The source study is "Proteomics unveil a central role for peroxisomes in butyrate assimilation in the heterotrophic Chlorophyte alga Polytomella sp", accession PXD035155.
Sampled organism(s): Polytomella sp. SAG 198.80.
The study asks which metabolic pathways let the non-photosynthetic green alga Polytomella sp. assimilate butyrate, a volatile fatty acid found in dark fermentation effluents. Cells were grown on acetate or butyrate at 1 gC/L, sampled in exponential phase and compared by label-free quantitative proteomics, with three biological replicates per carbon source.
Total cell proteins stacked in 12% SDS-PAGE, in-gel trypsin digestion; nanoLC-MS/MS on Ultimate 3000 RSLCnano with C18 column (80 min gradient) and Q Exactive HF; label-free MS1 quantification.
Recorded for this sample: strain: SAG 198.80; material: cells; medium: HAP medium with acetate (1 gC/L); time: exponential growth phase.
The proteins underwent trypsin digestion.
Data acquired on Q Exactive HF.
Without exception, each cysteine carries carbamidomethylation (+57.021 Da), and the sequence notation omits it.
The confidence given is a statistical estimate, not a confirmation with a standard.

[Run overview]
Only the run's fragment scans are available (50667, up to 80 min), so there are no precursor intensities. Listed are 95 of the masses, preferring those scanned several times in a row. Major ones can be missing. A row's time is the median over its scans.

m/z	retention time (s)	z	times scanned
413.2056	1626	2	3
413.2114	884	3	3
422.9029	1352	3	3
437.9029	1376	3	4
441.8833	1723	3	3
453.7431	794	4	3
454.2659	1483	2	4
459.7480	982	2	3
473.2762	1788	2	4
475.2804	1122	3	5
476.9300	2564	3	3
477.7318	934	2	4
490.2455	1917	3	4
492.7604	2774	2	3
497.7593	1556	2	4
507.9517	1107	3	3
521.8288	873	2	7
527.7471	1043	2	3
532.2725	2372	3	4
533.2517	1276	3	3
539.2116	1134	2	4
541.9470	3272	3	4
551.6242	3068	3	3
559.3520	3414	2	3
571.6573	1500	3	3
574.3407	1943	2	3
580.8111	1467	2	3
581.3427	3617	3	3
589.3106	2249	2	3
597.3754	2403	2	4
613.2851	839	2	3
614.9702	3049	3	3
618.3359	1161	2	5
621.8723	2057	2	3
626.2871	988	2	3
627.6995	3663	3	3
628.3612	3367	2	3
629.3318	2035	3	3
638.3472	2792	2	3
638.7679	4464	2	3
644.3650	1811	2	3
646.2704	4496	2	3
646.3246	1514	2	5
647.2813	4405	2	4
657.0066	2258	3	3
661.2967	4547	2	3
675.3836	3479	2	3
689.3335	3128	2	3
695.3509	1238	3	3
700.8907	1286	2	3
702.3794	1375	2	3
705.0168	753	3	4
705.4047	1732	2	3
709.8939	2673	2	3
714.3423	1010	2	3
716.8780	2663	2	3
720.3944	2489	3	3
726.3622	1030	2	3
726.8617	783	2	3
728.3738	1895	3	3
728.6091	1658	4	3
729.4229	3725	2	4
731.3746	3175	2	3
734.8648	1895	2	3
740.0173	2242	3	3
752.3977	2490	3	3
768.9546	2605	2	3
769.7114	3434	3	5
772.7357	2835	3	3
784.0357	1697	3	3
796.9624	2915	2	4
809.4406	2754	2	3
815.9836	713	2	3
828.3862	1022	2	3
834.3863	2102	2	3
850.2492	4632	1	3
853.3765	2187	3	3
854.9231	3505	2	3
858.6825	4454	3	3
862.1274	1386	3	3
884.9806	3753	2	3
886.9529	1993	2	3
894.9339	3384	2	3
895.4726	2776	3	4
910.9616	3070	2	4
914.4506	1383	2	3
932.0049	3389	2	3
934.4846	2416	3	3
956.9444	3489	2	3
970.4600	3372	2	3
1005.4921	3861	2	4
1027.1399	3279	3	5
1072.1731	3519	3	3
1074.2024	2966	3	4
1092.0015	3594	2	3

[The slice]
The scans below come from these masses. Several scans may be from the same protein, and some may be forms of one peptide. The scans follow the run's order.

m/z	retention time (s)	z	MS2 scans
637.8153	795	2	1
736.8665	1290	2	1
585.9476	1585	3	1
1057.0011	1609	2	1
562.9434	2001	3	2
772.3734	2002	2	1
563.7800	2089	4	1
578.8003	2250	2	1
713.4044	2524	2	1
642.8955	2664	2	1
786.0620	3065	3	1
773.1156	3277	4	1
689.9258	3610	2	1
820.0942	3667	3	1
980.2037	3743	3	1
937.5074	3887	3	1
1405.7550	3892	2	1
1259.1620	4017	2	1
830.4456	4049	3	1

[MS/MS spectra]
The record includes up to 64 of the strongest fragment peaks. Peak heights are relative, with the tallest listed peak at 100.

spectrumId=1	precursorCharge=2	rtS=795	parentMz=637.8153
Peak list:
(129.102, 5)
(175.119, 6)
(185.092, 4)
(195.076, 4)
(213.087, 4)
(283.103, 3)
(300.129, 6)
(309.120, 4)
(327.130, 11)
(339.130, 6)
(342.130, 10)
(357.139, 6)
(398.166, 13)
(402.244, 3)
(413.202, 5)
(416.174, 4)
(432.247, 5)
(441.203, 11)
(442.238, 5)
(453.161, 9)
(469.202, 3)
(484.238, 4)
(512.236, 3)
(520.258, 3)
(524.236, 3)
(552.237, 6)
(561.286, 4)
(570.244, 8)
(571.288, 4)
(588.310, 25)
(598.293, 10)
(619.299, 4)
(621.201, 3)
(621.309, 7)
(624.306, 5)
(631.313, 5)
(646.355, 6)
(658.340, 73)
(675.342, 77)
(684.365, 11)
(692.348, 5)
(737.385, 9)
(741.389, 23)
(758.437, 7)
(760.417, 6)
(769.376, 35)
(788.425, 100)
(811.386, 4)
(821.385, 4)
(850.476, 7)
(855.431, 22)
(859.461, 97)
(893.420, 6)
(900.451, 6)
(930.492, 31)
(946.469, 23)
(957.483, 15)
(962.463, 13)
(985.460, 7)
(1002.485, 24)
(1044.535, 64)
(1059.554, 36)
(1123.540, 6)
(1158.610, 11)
Peaks accounted for: none
Leading candidate: not identified

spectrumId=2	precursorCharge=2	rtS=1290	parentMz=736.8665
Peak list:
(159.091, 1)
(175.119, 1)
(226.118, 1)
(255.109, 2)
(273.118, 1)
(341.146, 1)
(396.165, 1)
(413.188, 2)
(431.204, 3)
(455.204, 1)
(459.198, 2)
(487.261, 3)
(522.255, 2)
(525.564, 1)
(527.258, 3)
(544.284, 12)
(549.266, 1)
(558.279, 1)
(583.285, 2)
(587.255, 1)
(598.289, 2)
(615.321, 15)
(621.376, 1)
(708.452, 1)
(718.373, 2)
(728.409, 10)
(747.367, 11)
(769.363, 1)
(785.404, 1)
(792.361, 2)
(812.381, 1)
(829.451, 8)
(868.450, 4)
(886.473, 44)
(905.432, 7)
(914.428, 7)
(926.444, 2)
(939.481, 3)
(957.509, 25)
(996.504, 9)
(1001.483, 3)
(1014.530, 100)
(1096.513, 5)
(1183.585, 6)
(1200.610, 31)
Peaks accounted for: 175.119 -> y1 +R; 487.261 -> y5; 544.284 -> y6 +G; 615.321 -> y7 +A; 728.409 -> y8 +L; 829.451 -> y9 +T; 886.473 -> y10 +G; 957.509 -> y11 +A; 1014.530 -> y12 +G; 1200.610 -> y13 +W; 273.118 -> b4; 459.198 -> b5 +W; 587.255 -> b7 +GA; 527.258 -> y6-NH3; 598.289 -> y7-NH3; 1183.585 -> y13-NH3; 255.109 -> b4-H2O; 431.204 -> a5; 226.118 -> int. AGP; 159.091 -> imm(W)
Leading candidate: GGSAWGAGTLAGPTGGR 99%
Protein: NAD(P)H dehydrogenase (quinone) (PPAR00522_LOCUS15298, A0A7S0V6V8, Polytomella parva)

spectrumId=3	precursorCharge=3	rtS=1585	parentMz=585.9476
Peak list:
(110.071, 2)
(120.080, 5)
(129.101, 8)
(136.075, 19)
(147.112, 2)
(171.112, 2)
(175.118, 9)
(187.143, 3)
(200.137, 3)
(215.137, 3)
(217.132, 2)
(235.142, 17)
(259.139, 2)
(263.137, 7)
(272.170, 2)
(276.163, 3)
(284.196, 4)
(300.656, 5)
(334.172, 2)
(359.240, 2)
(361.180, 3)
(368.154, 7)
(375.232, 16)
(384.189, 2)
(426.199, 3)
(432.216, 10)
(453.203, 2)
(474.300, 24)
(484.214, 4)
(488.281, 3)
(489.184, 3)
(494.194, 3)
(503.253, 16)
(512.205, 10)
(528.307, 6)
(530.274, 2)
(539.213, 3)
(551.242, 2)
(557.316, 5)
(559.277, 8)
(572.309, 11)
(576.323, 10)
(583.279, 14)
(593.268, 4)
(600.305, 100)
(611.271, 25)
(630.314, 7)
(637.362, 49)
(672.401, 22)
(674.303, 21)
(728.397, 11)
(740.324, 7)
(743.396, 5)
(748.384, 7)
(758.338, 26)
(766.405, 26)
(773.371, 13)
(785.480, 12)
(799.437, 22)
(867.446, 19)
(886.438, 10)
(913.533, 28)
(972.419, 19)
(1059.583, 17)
Peaks accounted for: 175.118 -> y1 +R; 276.163 -> y2 +T; 375.232 -> y3 +V; 474.300 -> y4 +V; 637.362 -> y5 +Y; 766.405 -> y6 +E; 867.446 -> y7 +T; 512.205 -> b5; 611.271 -> b6 +V; 758.338 -> b7 +F; 259.139 -> y2-NH3; 748.384 -> y6-H2O; 494.194 -> b5-H2O; 593.268 -> b6-H2O; 740.324 -> b7-H2O; 972.419 -> b9-H2O; 484.214 -> a5; 583.279 -> a6; 453.203 -> int. SEHV; 110.071 -> imm(H); 120.080 -> imm(F); 136.075 -> imm(Y)
Leading candidate: TGSEHVFMTEYVVTR 99%
Protein: Mitogen-activated protein kinase (PPAR00522_LOCUS22806, A0A7S0YYC0, Polytomella parva)
Probably mixed in: IGLLVDSAEPR [z=2] - 171.112 -> b2; 272.170 -> y2; 284.196 -> b3; 559.277 -> y5; 674.303 -> y6; 773.371 -> y7

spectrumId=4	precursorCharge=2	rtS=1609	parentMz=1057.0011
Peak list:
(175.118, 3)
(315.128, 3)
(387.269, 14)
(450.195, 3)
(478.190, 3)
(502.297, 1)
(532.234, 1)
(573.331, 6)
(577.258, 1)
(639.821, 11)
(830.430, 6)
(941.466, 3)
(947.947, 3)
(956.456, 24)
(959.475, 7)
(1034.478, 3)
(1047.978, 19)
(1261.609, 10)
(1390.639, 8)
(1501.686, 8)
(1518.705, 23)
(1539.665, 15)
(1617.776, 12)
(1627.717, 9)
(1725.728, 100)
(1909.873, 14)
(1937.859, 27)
Peaks accounted for: none
Leading candidate: none found

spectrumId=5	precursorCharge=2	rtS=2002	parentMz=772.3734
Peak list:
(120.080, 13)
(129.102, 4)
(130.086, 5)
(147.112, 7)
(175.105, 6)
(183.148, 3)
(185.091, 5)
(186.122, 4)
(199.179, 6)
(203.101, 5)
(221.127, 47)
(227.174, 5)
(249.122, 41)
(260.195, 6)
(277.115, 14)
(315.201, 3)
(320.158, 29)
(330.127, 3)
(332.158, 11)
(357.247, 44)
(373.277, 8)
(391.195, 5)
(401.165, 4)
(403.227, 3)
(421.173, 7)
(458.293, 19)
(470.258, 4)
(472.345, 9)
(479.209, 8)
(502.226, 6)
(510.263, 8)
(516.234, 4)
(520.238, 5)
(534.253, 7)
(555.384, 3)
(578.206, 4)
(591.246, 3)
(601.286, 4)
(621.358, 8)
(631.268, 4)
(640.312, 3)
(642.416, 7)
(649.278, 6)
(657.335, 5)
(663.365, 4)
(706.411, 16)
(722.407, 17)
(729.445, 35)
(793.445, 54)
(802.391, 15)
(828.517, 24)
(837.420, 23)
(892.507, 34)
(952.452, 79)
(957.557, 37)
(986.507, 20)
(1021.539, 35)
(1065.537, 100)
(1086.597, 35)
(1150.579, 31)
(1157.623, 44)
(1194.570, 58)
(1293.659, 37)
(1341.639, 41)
Peaks accounted for: 147.112 -> y1 +K; 260.195 -> y2 +I; 357.247 -> y3 +P; 458.293 -> y4 +T; 621.358 -> y5 +Y; 722.407 -> y6 +T; 837.420 -> y7 +D; 952.452 -> y8 +D; 1065.537 -> y9 +I; 1194.570 -> y10 +E; 1341.639 -> y11 +F; 203.101 -> b2 +TT; 479.209 -> b4 +FE; 129.102 -> y1-H2O; 130.086 -> y1-NH3; 185.091 -> b2-H2O; 332.158 -> b3-H2O; 175.105 -> a2; 120.080 -> imm(F)
Leading candidate: TTFEIDDTYTPIK 99%
Protein: Mitogen-activated protein kinase (PPAR00522_LOCUS22806, A0A7S0YYC0, Polytomella parva)
Probably mixed in: TFAAEEVSSM(ox)VLIK [z=2] - 249.122 -> b2; 320.158 -> b3; 373.277 -> y3; 391.195 -> b4; 472.345 -> y4; 520.238 -> b5; 649.278 -> b6; 706.411 -> y6; 793.445 -> y7; 892.507 -> y8

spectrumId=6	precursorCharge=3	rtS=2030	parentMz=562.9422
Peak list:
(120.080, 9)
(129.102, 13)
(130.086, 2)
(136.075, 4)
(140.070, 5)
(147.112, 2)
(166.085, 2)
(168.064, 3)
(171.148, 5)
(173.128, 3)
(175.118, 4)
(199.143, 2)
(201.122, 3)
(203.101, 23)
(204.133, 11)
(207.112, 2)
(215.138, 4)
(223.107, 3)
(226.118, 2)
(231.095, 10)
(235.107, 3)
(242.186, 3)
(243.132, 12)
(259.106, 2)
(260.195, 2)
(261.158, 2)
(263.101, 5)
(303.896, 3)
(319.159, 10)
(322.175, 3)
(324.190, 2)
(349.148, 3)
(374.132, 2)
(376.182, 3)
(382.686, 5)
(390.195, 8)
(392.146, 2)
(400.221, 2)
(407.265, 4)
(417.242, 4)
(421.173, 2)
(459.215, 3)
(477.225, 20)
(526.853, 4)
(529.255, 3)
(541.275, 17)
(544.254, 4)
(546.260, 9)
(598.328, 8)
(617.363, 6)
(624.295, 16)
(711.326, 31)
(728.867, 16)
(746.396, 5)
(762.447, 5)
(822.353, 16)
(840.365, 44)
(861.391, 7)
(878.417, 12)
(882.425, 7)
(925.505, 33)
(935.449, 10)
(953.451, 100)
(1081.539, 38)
Peaks accounted for: 147.112 -> y1 +K; 204.133 -> y2 +G; 319.159 -> y3 +D; 390.195 -> y4 +A; 477.225 -> y5 +S; 624.295 -> y6 +F; 711.326 -> y7 +S; 840.365 -> y8 +E; 953.451 -> y9 +L; 1081.539 -> y10 +K; 541.275 -> y10²⁺; 728.867 -> y13²⁺ +FDI; 529.255 -> y14³⁺ +E; 231.095 -> b2 +TE; 129.102 -> y1-H2O; 130.086 -> y1-NH3; 459.215 -> y5-H2O; 822.353 -> y8-H2O; 935.449 -> y9-H2O; 203.101 -> a2; 207.112 -> int. SF-CO; 215.138 -> int. LE-CO; 235.107 -> int. SF; 242.186 -> int. IK; 243.132 -> int. LE; 263.101 -> int. FD; 376.182 -> int. FDI; 120.080 -> imm(F)
Leading candidate: TEFDIKLESFSADGK 99%
Protein: Ribosomal protein L7/L12 C-terminal domain-containing protein (PPAR00522_LOCUS6302, A0A7S0URM6, Polytomella parva)

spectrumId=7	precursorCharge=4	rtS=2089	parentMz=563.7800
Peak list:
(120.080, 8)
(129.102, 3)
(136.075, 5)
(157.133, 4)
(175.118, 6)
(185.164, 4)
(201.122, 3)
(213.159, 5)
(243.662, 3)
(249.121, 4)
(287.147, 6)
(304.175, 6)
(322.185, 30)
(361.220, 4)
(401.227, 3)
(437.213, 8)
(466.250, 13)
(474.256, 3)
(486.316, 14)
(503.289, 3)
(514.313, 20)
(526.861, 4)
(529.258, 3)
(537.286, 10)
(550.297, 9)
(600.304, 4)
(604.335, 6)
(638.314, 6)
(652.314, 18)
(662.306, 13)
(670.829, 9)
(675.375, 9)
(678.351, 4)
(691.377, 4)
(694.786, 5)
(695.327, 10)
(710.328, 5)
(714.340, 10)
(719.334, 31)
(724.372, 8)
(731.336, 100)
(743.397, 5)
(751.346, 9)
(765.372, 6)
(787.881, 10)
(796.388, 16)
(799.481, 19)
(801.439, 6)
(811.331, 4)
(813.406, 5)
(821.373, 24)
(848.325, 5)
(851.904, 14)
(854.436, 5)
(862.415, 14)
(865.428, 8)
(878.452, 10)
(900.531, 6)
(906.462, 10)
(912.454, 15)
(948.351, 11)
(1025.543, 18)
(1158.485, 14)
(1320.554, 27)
Peaks accounted for: 175.118 -> y1 +R; 322.185 -> y2 +F; 437.213 -> y3 +D; 550.297 -> y4 +I; 678.351 -> y5 +Q; 906.462 -> y7 +DL; 670.829 -> y10²⁺ +DRY; 821.373 -> y13²⁺ +GED; 304.175 -> b2 +FR; 401.227 -> b3 +P; 514.313 -> b4 +I; 912.454 -> b8; 731.336 -> b12²⁺; 787.881 -> b13²⁺ +L; 851.904 -> b14²⁺ +Q; 719.334 -> y11-H2O²⁺; 287.147 -> b2-NH3; 486.316 -> a4; 120.080 -> imm(F); 136.075 -> imm(Y)
Leading candidate: FRPIPGEDDRYDLQIDFR 99%
Protein: Uncharacterized protein (PPAR00522_LOCUS6461, A0A7S0URQ0, Polytomella parva)

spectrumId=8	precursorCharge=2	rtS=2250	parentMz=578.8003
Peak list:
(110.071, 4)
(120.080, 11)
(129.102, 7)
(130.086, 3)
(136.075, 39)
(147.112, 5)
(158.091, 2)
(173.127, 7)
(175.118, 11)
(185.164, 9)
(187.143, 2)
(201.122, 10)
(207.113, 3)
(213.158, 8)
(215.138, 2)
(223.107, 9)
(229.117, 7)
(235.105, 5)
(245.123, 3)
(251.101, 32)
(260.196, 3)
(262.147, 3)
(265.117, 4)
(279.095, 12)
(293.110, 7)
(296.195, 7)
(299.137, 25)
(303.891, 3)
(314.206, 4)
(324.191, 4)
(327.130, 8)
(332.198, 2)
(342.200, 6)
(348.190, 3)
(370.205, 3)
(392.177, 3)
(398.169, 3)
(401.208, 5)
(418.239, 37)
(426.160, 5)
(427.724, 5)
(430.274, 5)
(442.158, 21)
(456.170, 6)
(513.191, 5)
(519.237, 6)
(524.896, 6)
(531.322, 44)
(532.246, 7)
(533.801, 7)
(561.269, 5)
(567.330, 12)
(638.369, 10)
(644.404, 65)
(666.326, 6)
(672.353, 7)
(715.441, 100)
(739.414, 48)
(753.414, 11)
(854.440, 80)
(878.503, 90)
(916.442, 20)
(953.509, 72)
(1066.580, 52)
Peaks accounted for: 175.118 -> y1 +R; 262.147 -> y2 +S; 418.239 -> y4 +GV; 531.322 -> y5 +L; 644.404 -> y6 +L; 715.441 -> y7 +A; 878.503 -> y8 +Y; 279.095 -> b2 +DY; 442.158 -> b3 +Y; 513.191 -> b4 +A; 158.091 -> y1-NH3; 245.123 -> y2-NH3; 401.208 -> y4-NH3; 251.101 -> a2; 207.113 -> int. YA-CO; 235.105 -> int. YA; 299.137 -> int. YY-CO; 327.130 -> int. YY; 348.190 -> int. YAL; 398.169 -> int. YYA; 136.075 -> imm(Y)
Leading candidate: DYYALLGVSR 99%
Protein: Uncharacterized protein (PPAR00522_LOCUS6461, A0A7S0URQ0, Polytomella parva)

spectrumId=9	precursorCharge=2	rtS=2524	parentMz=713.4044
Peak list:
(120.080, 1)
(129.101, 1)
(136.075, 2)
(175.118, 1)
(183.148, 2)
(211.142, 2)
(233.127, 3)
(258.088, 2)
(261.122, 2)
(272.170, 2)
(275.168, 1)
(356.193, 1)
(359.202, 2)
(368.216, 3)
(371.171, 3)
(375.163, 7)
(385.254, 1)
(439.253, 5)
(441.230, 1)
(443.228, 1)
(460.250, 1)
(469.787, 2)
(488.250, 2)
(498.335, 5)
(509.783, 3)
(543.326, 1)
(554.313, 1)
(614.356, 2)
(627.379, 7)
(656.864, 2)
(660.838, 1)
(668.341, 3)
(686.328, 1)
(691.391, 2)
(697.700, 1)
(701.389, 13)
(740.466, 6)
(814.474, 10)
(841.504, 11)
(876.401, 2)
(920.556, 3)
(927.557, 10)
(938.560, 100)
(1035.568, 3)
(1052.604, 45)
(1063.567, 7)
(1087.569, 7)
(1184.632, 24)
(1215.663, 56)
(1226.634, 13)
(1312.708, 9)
Peaks accounted for: 175.118 -> y1 +R; 272.170 -> y2 +P; 385.254 -> y3 +L; 498.335 -> y4 +I; 627.379 -> y5 +E; 740.466 -> y6 +L; 841.504 -> y7 +T; 938.560 -> y8 +P; 469.787 -> y8²⁺; 1052.604 -> y9 +N; 1215.663 -> y10 +Y; 1312.708 -> y11 +P; 656.864 -> y11²⁺; 211.142 -> b2 +LP; 488.250 -> b4 +YN; 920.556 -> y8-H2O; 1035.568 -> y9-NH3; 356.193 -> b3-H2O; 668.341 -> b6-H2O; 183.148 -> a2; 460.250 -> a4; 233.127 -> int. PY-CO; 261.122 -> int. PY; 375.163 -> int. PYN; 441.230 -> int. PTLE; 554.313 -> int. PTLEI; 136.075 -> imm(Y)
Leading candidate: LPYNPTLEILPR 99%
Protein: Glutathione synthase substrate-binding domain-containing protein (PPAR00522_LOCUS1200, A0A7S0UPY6, Polytomella parva)

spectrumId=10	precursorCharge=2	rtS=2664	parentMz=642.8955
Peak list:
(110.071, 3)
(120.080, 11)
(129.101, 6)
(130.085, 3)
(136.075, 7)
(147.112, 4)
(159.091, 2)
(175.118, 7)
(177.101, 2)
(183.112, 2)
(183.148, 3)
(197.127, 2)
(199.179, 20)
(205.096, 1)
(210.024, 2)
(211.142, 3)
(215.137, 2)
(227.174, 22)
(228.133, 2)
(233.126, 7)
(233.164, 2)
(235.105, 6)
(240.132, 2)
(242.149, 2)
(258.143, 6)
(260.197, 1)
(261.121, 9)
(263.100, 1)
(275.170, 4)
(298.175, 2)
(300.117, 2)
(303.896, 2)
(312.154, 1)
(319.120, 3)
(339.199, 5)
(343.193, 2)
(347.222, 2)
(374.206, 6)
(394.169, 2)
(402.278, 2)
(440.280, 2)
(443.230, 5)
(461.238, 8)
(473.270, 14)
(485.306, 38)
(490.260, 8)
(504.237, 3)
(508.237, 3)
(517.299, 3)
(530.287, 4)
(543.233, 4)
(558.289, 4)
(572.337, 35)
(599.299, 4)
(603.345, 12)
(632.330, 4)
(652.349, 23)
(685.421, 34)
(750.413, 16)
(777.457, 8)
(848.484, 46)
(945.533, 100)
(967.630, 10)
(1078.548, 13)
Peaks accounted for: 147.112 -> y1 +K; 275.170 -> y2 +Q; 485.306 -> y4 +PI; 572.337 -> y5 +S; 685.421 -> y6 +I; 848.484 -> y7 +Y; 945.533 -> y8 +P; 473.270 -> y8²⁺; 227.174 -> b2 +LI; 129.101 -> y1-H2O; 130.085 -> y1-NH3; 258.143 -> y2-NH3; 199.179 -> a2; 183.148 -> int. LP-CO; 211.142 -> int. LP; 233.126 -> int. PY-CO; 242.149 -> int. IQ; 261.121 -> int. PY; 298.175 -> int. ISP; 339.199 -> int. PIQ; 374.206 -> int. LPY; 461.238 -> int. PYIS; 558.289 -> int. PYISP; 136.075 -> imm(Y)
Leading candidate: LILPYISPIQK 99%
Protein: Uncharacterized protein (PPAR00522_LOCUS5268, A0A7S0UUQ6, Polytomella parva)

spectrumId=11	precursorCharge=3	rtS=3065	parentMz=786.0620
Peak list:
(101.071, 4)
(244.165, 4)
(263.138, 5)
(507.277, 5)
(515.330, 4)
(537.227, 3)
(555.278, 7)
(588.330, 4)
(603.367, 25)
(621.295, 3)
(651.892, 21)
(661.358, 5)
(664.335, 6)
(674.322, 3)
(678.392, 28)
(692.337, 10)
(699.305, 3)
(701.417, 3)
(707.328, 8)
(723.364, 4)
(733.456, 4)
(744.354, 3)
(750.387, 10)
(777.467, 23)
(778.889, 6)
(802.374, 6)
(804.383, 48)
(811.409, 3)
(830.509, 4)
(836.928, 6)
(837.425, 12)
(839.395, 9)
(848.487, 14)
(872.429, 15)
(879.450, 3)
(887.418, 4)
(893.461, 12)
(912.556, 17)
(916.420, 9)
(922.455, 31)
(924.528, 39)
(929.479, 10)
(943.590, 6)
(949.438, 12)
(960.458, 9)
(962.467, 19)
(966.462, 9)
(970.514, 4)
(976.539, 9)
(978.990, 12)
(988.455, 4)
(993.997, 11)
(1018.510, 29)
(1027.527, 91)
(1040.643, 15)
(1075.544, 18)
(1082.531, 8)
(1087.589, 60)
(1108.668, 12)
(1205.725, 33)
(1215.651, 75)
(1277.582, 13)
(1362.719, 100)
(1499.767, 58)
Peaks accounted for: 515.330 -> y4; 678.392 -> y5 +Y; 777.467 -> y6 +V; 924.528 -> y7 +F; 1087.589 -> y8 +Y; 1215.651 -> y9 +Q; 1362.719 -> y10 +F; 1499.767 -> y11 +H; 750.387 -> y11²⁺; 922.455 -> y14²⁺ +TNE; 978.990 -> y15²⁺ +L; 1027.527 -> y16²⁺ +P; 661.358 -> y5-NH3; 1018.510 -> y16-H2O²⁺; 839.395 -> b8-H2O; 1082.531 -> b18-H2O²⁺; 263.138 -> int. VY; 555.278 -> int. PLTNE; 692.337 -> int. PLTNEH; 101.071 -> imm(Q)
Leading candidate: SSQPLTNEHFQYFVYQVLR 99%
Protein: Mitogen-activated protein kinase (PPAR00522_LOCUS22806, A0A7S0YYC0, Polytomella parva)

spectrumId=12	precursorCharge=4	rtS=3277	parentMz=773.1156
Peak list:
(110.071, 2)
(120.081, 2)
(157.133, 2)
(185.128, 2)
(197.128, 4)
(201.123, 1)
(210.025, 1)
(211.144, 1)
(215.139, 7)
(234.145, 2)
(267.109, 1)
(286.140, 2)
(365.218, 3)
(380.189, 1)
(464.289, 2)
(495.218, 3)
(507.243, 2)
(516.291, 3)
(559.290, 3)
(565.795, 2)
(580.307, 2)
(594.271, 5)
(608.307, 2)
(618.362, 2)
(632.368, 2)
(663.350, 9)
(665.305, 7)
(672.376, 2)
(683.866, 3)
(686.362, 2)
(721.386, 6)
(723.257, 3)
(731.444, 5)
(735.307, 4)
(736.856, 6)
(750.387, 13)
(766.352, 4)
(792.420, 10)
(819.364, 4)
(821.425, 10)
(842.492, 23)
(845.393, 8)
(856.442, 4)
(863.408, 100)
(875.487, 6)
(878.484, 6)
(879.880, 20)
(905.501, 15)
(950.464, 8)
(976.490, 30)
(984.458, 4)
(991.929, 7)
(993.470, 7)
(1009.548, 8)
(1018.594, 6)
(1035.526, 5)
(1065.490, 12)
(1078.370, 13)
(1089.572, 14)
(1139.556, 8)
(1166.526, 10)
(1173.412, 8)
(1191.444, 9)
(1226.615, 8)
Peaks accounted for: none
Leading candidate: no reliable match

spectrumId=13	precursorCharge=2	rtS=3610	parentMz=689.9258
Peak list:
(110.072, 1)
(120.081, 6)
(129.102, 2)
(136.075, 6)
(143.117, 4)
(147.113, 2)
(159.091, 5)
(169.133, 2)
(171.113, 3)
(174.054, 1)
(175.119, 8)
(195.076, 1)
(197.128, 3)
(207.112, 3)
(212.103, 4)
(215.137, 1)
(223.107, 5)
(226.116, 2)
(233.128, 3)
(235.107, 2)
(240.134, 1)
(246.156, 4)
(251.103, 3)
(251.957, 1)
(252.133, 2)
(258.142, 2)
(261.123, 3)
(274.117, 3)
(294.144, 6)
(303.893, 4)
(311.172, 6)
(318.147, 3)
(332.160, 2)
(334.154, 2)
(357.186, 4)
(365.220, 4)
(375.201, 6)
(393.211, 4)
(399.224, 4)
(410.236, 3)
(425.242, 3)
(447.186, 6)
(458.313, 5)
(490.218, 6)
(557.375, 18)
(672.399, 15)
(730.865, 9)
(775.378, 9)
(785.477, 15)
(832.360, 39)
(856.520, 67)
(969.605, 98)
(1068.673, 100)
Peaks accounted for: 175.119 -> y1 +R; 557.375 -> y5; 672.399 -> y6 +D; 785.477 -> y7 +L; 856.520 -> y8 +A; 969.605 -> y9 +L; 1068.673 -> y10 +V; 212.103 -> b2 +NP; 311.172 -> b3 +V; 410.236 -> b4 +V; 195.076 -> b2-NH3; 294.144 -> b3-NH3; 393.211 -> b4-NH3; 143.117 -> int. AV-CO; 169.133 -> int. PV-CO; 171.113 -> int. AV; 197.128 -> int. PV; 399.224 -> int. LDAV
Leading candidate: NPVVLALDAVLVR 99%
Protein: DUF7906 domain-containing protein (PPAR00522_LOCUS128, A0A7S0YD02, Polytomella parva)

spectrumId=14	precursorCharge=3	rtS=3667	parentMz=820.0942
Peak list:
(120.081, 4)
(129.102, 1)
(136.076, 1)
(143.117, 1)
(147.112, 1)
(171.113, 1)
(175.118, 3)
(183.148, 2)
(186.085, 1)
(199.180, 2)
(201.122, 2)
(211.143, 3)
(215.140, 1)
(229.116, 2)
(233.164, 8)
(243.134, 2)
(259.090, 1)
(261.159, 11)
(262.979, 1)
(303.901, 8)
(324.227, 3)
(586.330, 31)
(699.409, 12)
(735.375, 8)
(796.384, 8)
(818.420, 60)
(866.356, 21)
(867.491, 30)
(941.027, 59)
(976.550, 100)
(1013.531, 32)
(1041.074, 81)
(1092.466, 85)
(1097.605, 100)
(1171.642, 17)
Peaks accounted for: none
Leading candidate: no peptide assigned

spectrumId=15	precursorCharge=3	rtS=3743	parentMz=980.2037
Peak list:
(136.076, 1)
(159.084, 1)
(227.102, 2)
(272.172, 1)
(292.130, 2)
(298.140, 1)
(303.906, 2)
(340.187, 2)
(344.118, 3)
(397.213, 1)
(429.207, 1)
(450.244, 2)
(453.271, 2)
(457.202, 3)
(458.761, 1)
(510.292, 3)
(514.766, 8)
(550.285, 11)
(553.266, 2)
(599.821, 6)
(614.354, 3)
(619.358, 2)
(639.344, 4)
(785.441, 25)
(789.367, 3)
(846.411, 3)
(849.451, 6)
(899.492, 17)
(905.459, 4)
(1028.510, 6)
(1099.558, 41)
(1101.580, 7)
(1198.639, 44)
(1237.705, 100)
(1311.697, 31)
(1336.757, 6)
Peaks accounted for: 785.441 -> y7; 1237.705 -> y11; 619.358 -> y11²⁺; 1336.757 -> y12 +V; 614.354 -> b6; 899.492 -> b9 +EGV; 450.244 -> b9²⁺; 1028.510 -> b10 +E; 514.766 -> b10²⁺; 1099.558 -> b11 +A; 550.285 -> b11²⁺; 1198.639 -> b12 +V; 599.821 -> b12²⁺; 1311.697 -> b13 +I; 227.102 -> int. PE; 292.130 -> int. YQ; 298.140 -> int. PAE; 340.187 -> int. PEI; 453.271 -> int. PEIL; 510.292 -> int. PAEVL; 136.076 -> imm(Y)
Leading candidate: KGIESVEGVEAVIYQVPEILPAEVLEK 90%
Protein: NAD(P)H dehydrogenase (quinone) (PPAR00522_LOCUS15298, A0A7S0V6V8, Polytomella parva)

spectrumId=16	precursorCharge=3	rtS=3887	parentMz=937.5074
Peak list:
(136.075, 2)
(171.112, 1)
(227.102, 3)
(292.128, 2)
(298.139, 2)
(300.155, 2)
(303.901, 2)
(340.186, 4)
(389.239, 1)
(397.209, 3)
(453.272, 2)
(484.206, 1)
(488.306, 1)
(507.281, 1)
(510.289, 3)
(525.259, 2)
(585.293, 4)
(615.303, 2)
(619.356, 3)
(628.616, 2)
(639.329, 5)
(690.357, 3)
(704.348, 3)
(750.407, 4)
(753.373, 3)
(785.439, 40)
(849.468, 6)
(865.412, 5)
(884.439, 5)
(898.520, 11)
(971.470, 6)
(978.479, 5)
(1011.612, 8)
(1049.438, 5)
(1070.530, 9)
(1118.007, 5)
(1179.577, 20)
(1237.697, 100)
Compared with scan 15, the neutral mass is about 128.09 Da lighter. Recurring here: scan 15's y7, y11 and y11²⁺. Moved by the same mass: scan 15's b11 to 971.470 (b10 here), b12 to 1070.530 (b11 here).
Peaks accounted for: 389.239 -> y3 +LEK; 488.306 -> y4 +V; 785.439 -> y7 +PAE; 898.520 -> y8 +L; 1011.612 -> y9 +I; 1237.697 -> y11 +PE; 619.356 -> y11²⁺; 171.112 -> b2 +GI; 300.155 -> b3 +E; 615.303 -> b6 +SVE; 971.470 -> b10; 1070.530 -> b11 +V; 753.373 -> b8-H2O; 227.102 -> int. PE; 292.128 -> int. YQ; 298.139 -> int. PAE; 340.186 -> int. PEI; 397.209 -> int. PAEV; 453.272 -> int. PEIL; 510.289 -> int. PAEVL; 639.329 -> int. PAEVLE; 136.075 -> imm(Y)
Leading candidate: GIESVEGVEAVIYQVPEILPAEVLEK 90%
Protein: NAD(P)H dehydrogenase (quinone) (PPAR00522_LOCUS15298, A0A7S0V6V8, Polytomella parva)

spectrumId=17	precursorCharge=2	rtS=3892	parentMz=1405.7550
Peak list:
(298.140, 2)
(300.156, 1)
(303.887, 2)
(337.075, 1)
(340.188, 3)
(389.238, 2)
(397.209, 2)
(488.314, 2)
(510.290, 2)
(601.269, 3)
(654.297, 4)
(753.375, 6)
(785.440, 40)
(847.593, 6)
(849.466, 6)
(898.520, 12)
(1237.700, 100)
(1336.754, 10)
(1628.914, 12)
The same neutral mass as scan 16, at another charge and at about the same time. Shared peaks include that scan's b3, y3, y4, y7, y8 and y11.
Peaks accounted for: 389.238 -> y3 +LEK; 488.314 -> y4 +V; 785.440 -> y7 +PAE; 898.520 -> y8 +L; 1237.700 -> y11 +PEI; 1336.754 -> y12 +V; 300.156 -> b3 +GIE; 654.297 -> b7-H2O; 753.375 -> b8-H2O; 298.140 -> int. PAE; 340.188 -> int. PEI; 397.209 -> int. PAEV; 510.290 -> int. PAEVL
Leading candidate: GIESVEGVEAVIYQVPEILPAEVLEK 90%
Protein: NAD(P)H dehydrogenase (quinone) (PPAR00522_LOCUS15298, A0A7S0V6V8, Polytomella parva)

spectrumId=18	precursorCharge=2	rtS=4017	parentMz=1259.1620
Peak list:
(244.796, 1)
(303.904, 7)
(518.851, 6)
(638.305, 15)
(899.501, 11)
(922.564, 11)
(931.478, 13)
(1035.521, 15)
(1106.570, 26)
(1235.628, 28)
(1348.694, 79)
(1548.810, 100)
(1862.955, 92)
Peaks accounted for: 1106.570 -> y9; 1348.694 -> y11 +LE; 1548.810 -> y13 +TV; 1862.955 -> y16 +SNL; 931.478 -> y7-NH3; 638.305 -> b6-NH3
Leading candidate: QLADNISNLTVLEASW(diox)LSEILR 35%; or something else 65%
Protein: Ribosomal protein L7/L12 C-terminal domain-containing protein (PPAR00522_LOCUS6302, A0A7S0URM6, Polytomella parva), if the peptide is right

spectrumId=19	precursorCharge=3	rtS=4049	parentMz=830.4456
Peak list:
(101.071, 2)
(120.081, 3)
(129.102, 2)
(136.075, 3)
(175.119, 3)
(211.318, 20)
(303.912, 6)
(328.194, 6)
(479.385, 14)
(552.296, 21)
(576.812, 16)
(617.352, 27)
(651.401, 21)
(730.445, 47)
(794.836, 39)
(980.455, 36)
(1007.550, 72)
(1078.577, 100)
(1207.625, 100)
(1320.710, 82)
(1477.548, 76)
Peaks accounted for: 175.119 -> y1 +R; 617.352 -> y5; 730.445 -> y6 +L; 1007.550 -> y8 +SW(kyn); 1078.577 -> y9 +A; 1207.625 -> y10 +E; 1320.710 -> y11 +L; 101.071 -> a1
Leading candidate: QLADNISNLTVLEASW(kyn)LSEILR 40%; or something else 60%
Protein: Ribosomal protein L7/L12 C-terminal domain-containing protein (PPAR00522_LOCUS6302, A0A7S0URM6, Polytomella parva), if the peptide is right

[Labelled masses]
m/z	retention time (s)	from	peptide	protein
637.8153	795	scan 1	not assigned	-
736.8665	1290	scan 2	GGSAWGAGTLAGPTGGR	NAD(P)H dehydrogenase (quinone) (A0A7S0V6V8)
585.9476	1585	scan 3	TGSEHVFMTEYVVTR	Mitogen-activated protein kinase (A0A7S0YYC0)
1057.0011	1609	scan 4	not assigned	-
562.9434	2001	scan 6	TEFDIKLESFSADGK	Ribosomal protein L7/L12 C-terminal domain-containing protein (A0A7S0URM6)
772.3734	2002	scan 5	TTFEIDDTYTPIK	Mitogen-activated protein kinase (A0A7S0YYC0)
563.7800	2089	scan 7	FRPIPGEDDRYDLQIDFR	Uncharacterized protein (A0A7S0URQ0)
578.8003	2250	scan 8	DYYALLGVSR	Uncharacterized protein (A0A7S0URQ0)
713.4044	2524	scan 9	LPYNPTLEILPR	Glutathione synthase substrate-binding domain-containing protein (A0A7S0UPY6)
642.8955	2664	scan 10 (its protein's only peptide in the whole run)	LILPYISPIQK	Uncharacterized protein (A0A7S0UUQ6) (rests on one peptide)
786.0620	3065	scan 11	SSQPLTNEHFQYFVYQVLR	Mitogen-activated protein kinase (A0A7S0YYC0)
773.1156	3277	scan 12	not assigned	-
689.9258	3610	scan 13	NPVVLALDAVLVR	DUF7906 domain-containing protein (A0A7S0YD02)
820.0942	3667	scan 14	not assigned	-
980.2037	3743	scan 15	KGIESVEGVEAVIYQVPEILPAEVLEK	NAD(P)H dehydrogenase (quinone) (A0A7S0V6V8)
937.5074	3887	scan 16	GIESVEGVEAVIYQVPEILPAEVLEK	NAD(P)H dehydrogenase (quinone) (A0A7S0V6V8)
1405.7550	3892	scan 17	GIESVEGVEAVIYQVPEILPAEVLEK	NAD(P)H dehydrogenase (quinone) (A0A7S0V6V8)
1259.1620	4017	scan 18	QLADNISNLTVLEASW(diox)LSEILR (only a guess)	Ribosomal protein L7/L12 C-terminal domain-containing protein (A0A7S0URM6), if the peptide is right
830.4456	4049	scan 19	QLADNISNLTVLEASW(kyn)LSEILR (only a guess)	Ribosomal protein L7/L12 C-terminal domain-containing protein (A0A7S0URM6), if the peptide is right

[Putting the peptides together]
- Scans 2, 15, 16 and 17: 3 peptides of NAD(P)H dehydrogenase (quinone) (PPAR00522_LOCUS15298, A0A7S0V6V8, Polytomella parva). These scans cover residues 25-51 and 160-176 of its 202 residues.
- Scans 3, 5 and 11: 3 peptides of Mitogen-activated protein kinase (PPAR00522_LOCUS22806, A0A7S0YYC0, Polytomella parva). These scans cover residues 43-55, 147-165 and 203-217 of its 383 residues.
- Scans 7 and 8: 2 peptides of Uncharacterized protein (PPAR00522_LOCUS6461, A0A7S0URQ0, Polytomella parva). These scans cover residues 64-73 and 174-191 of its 431 residues.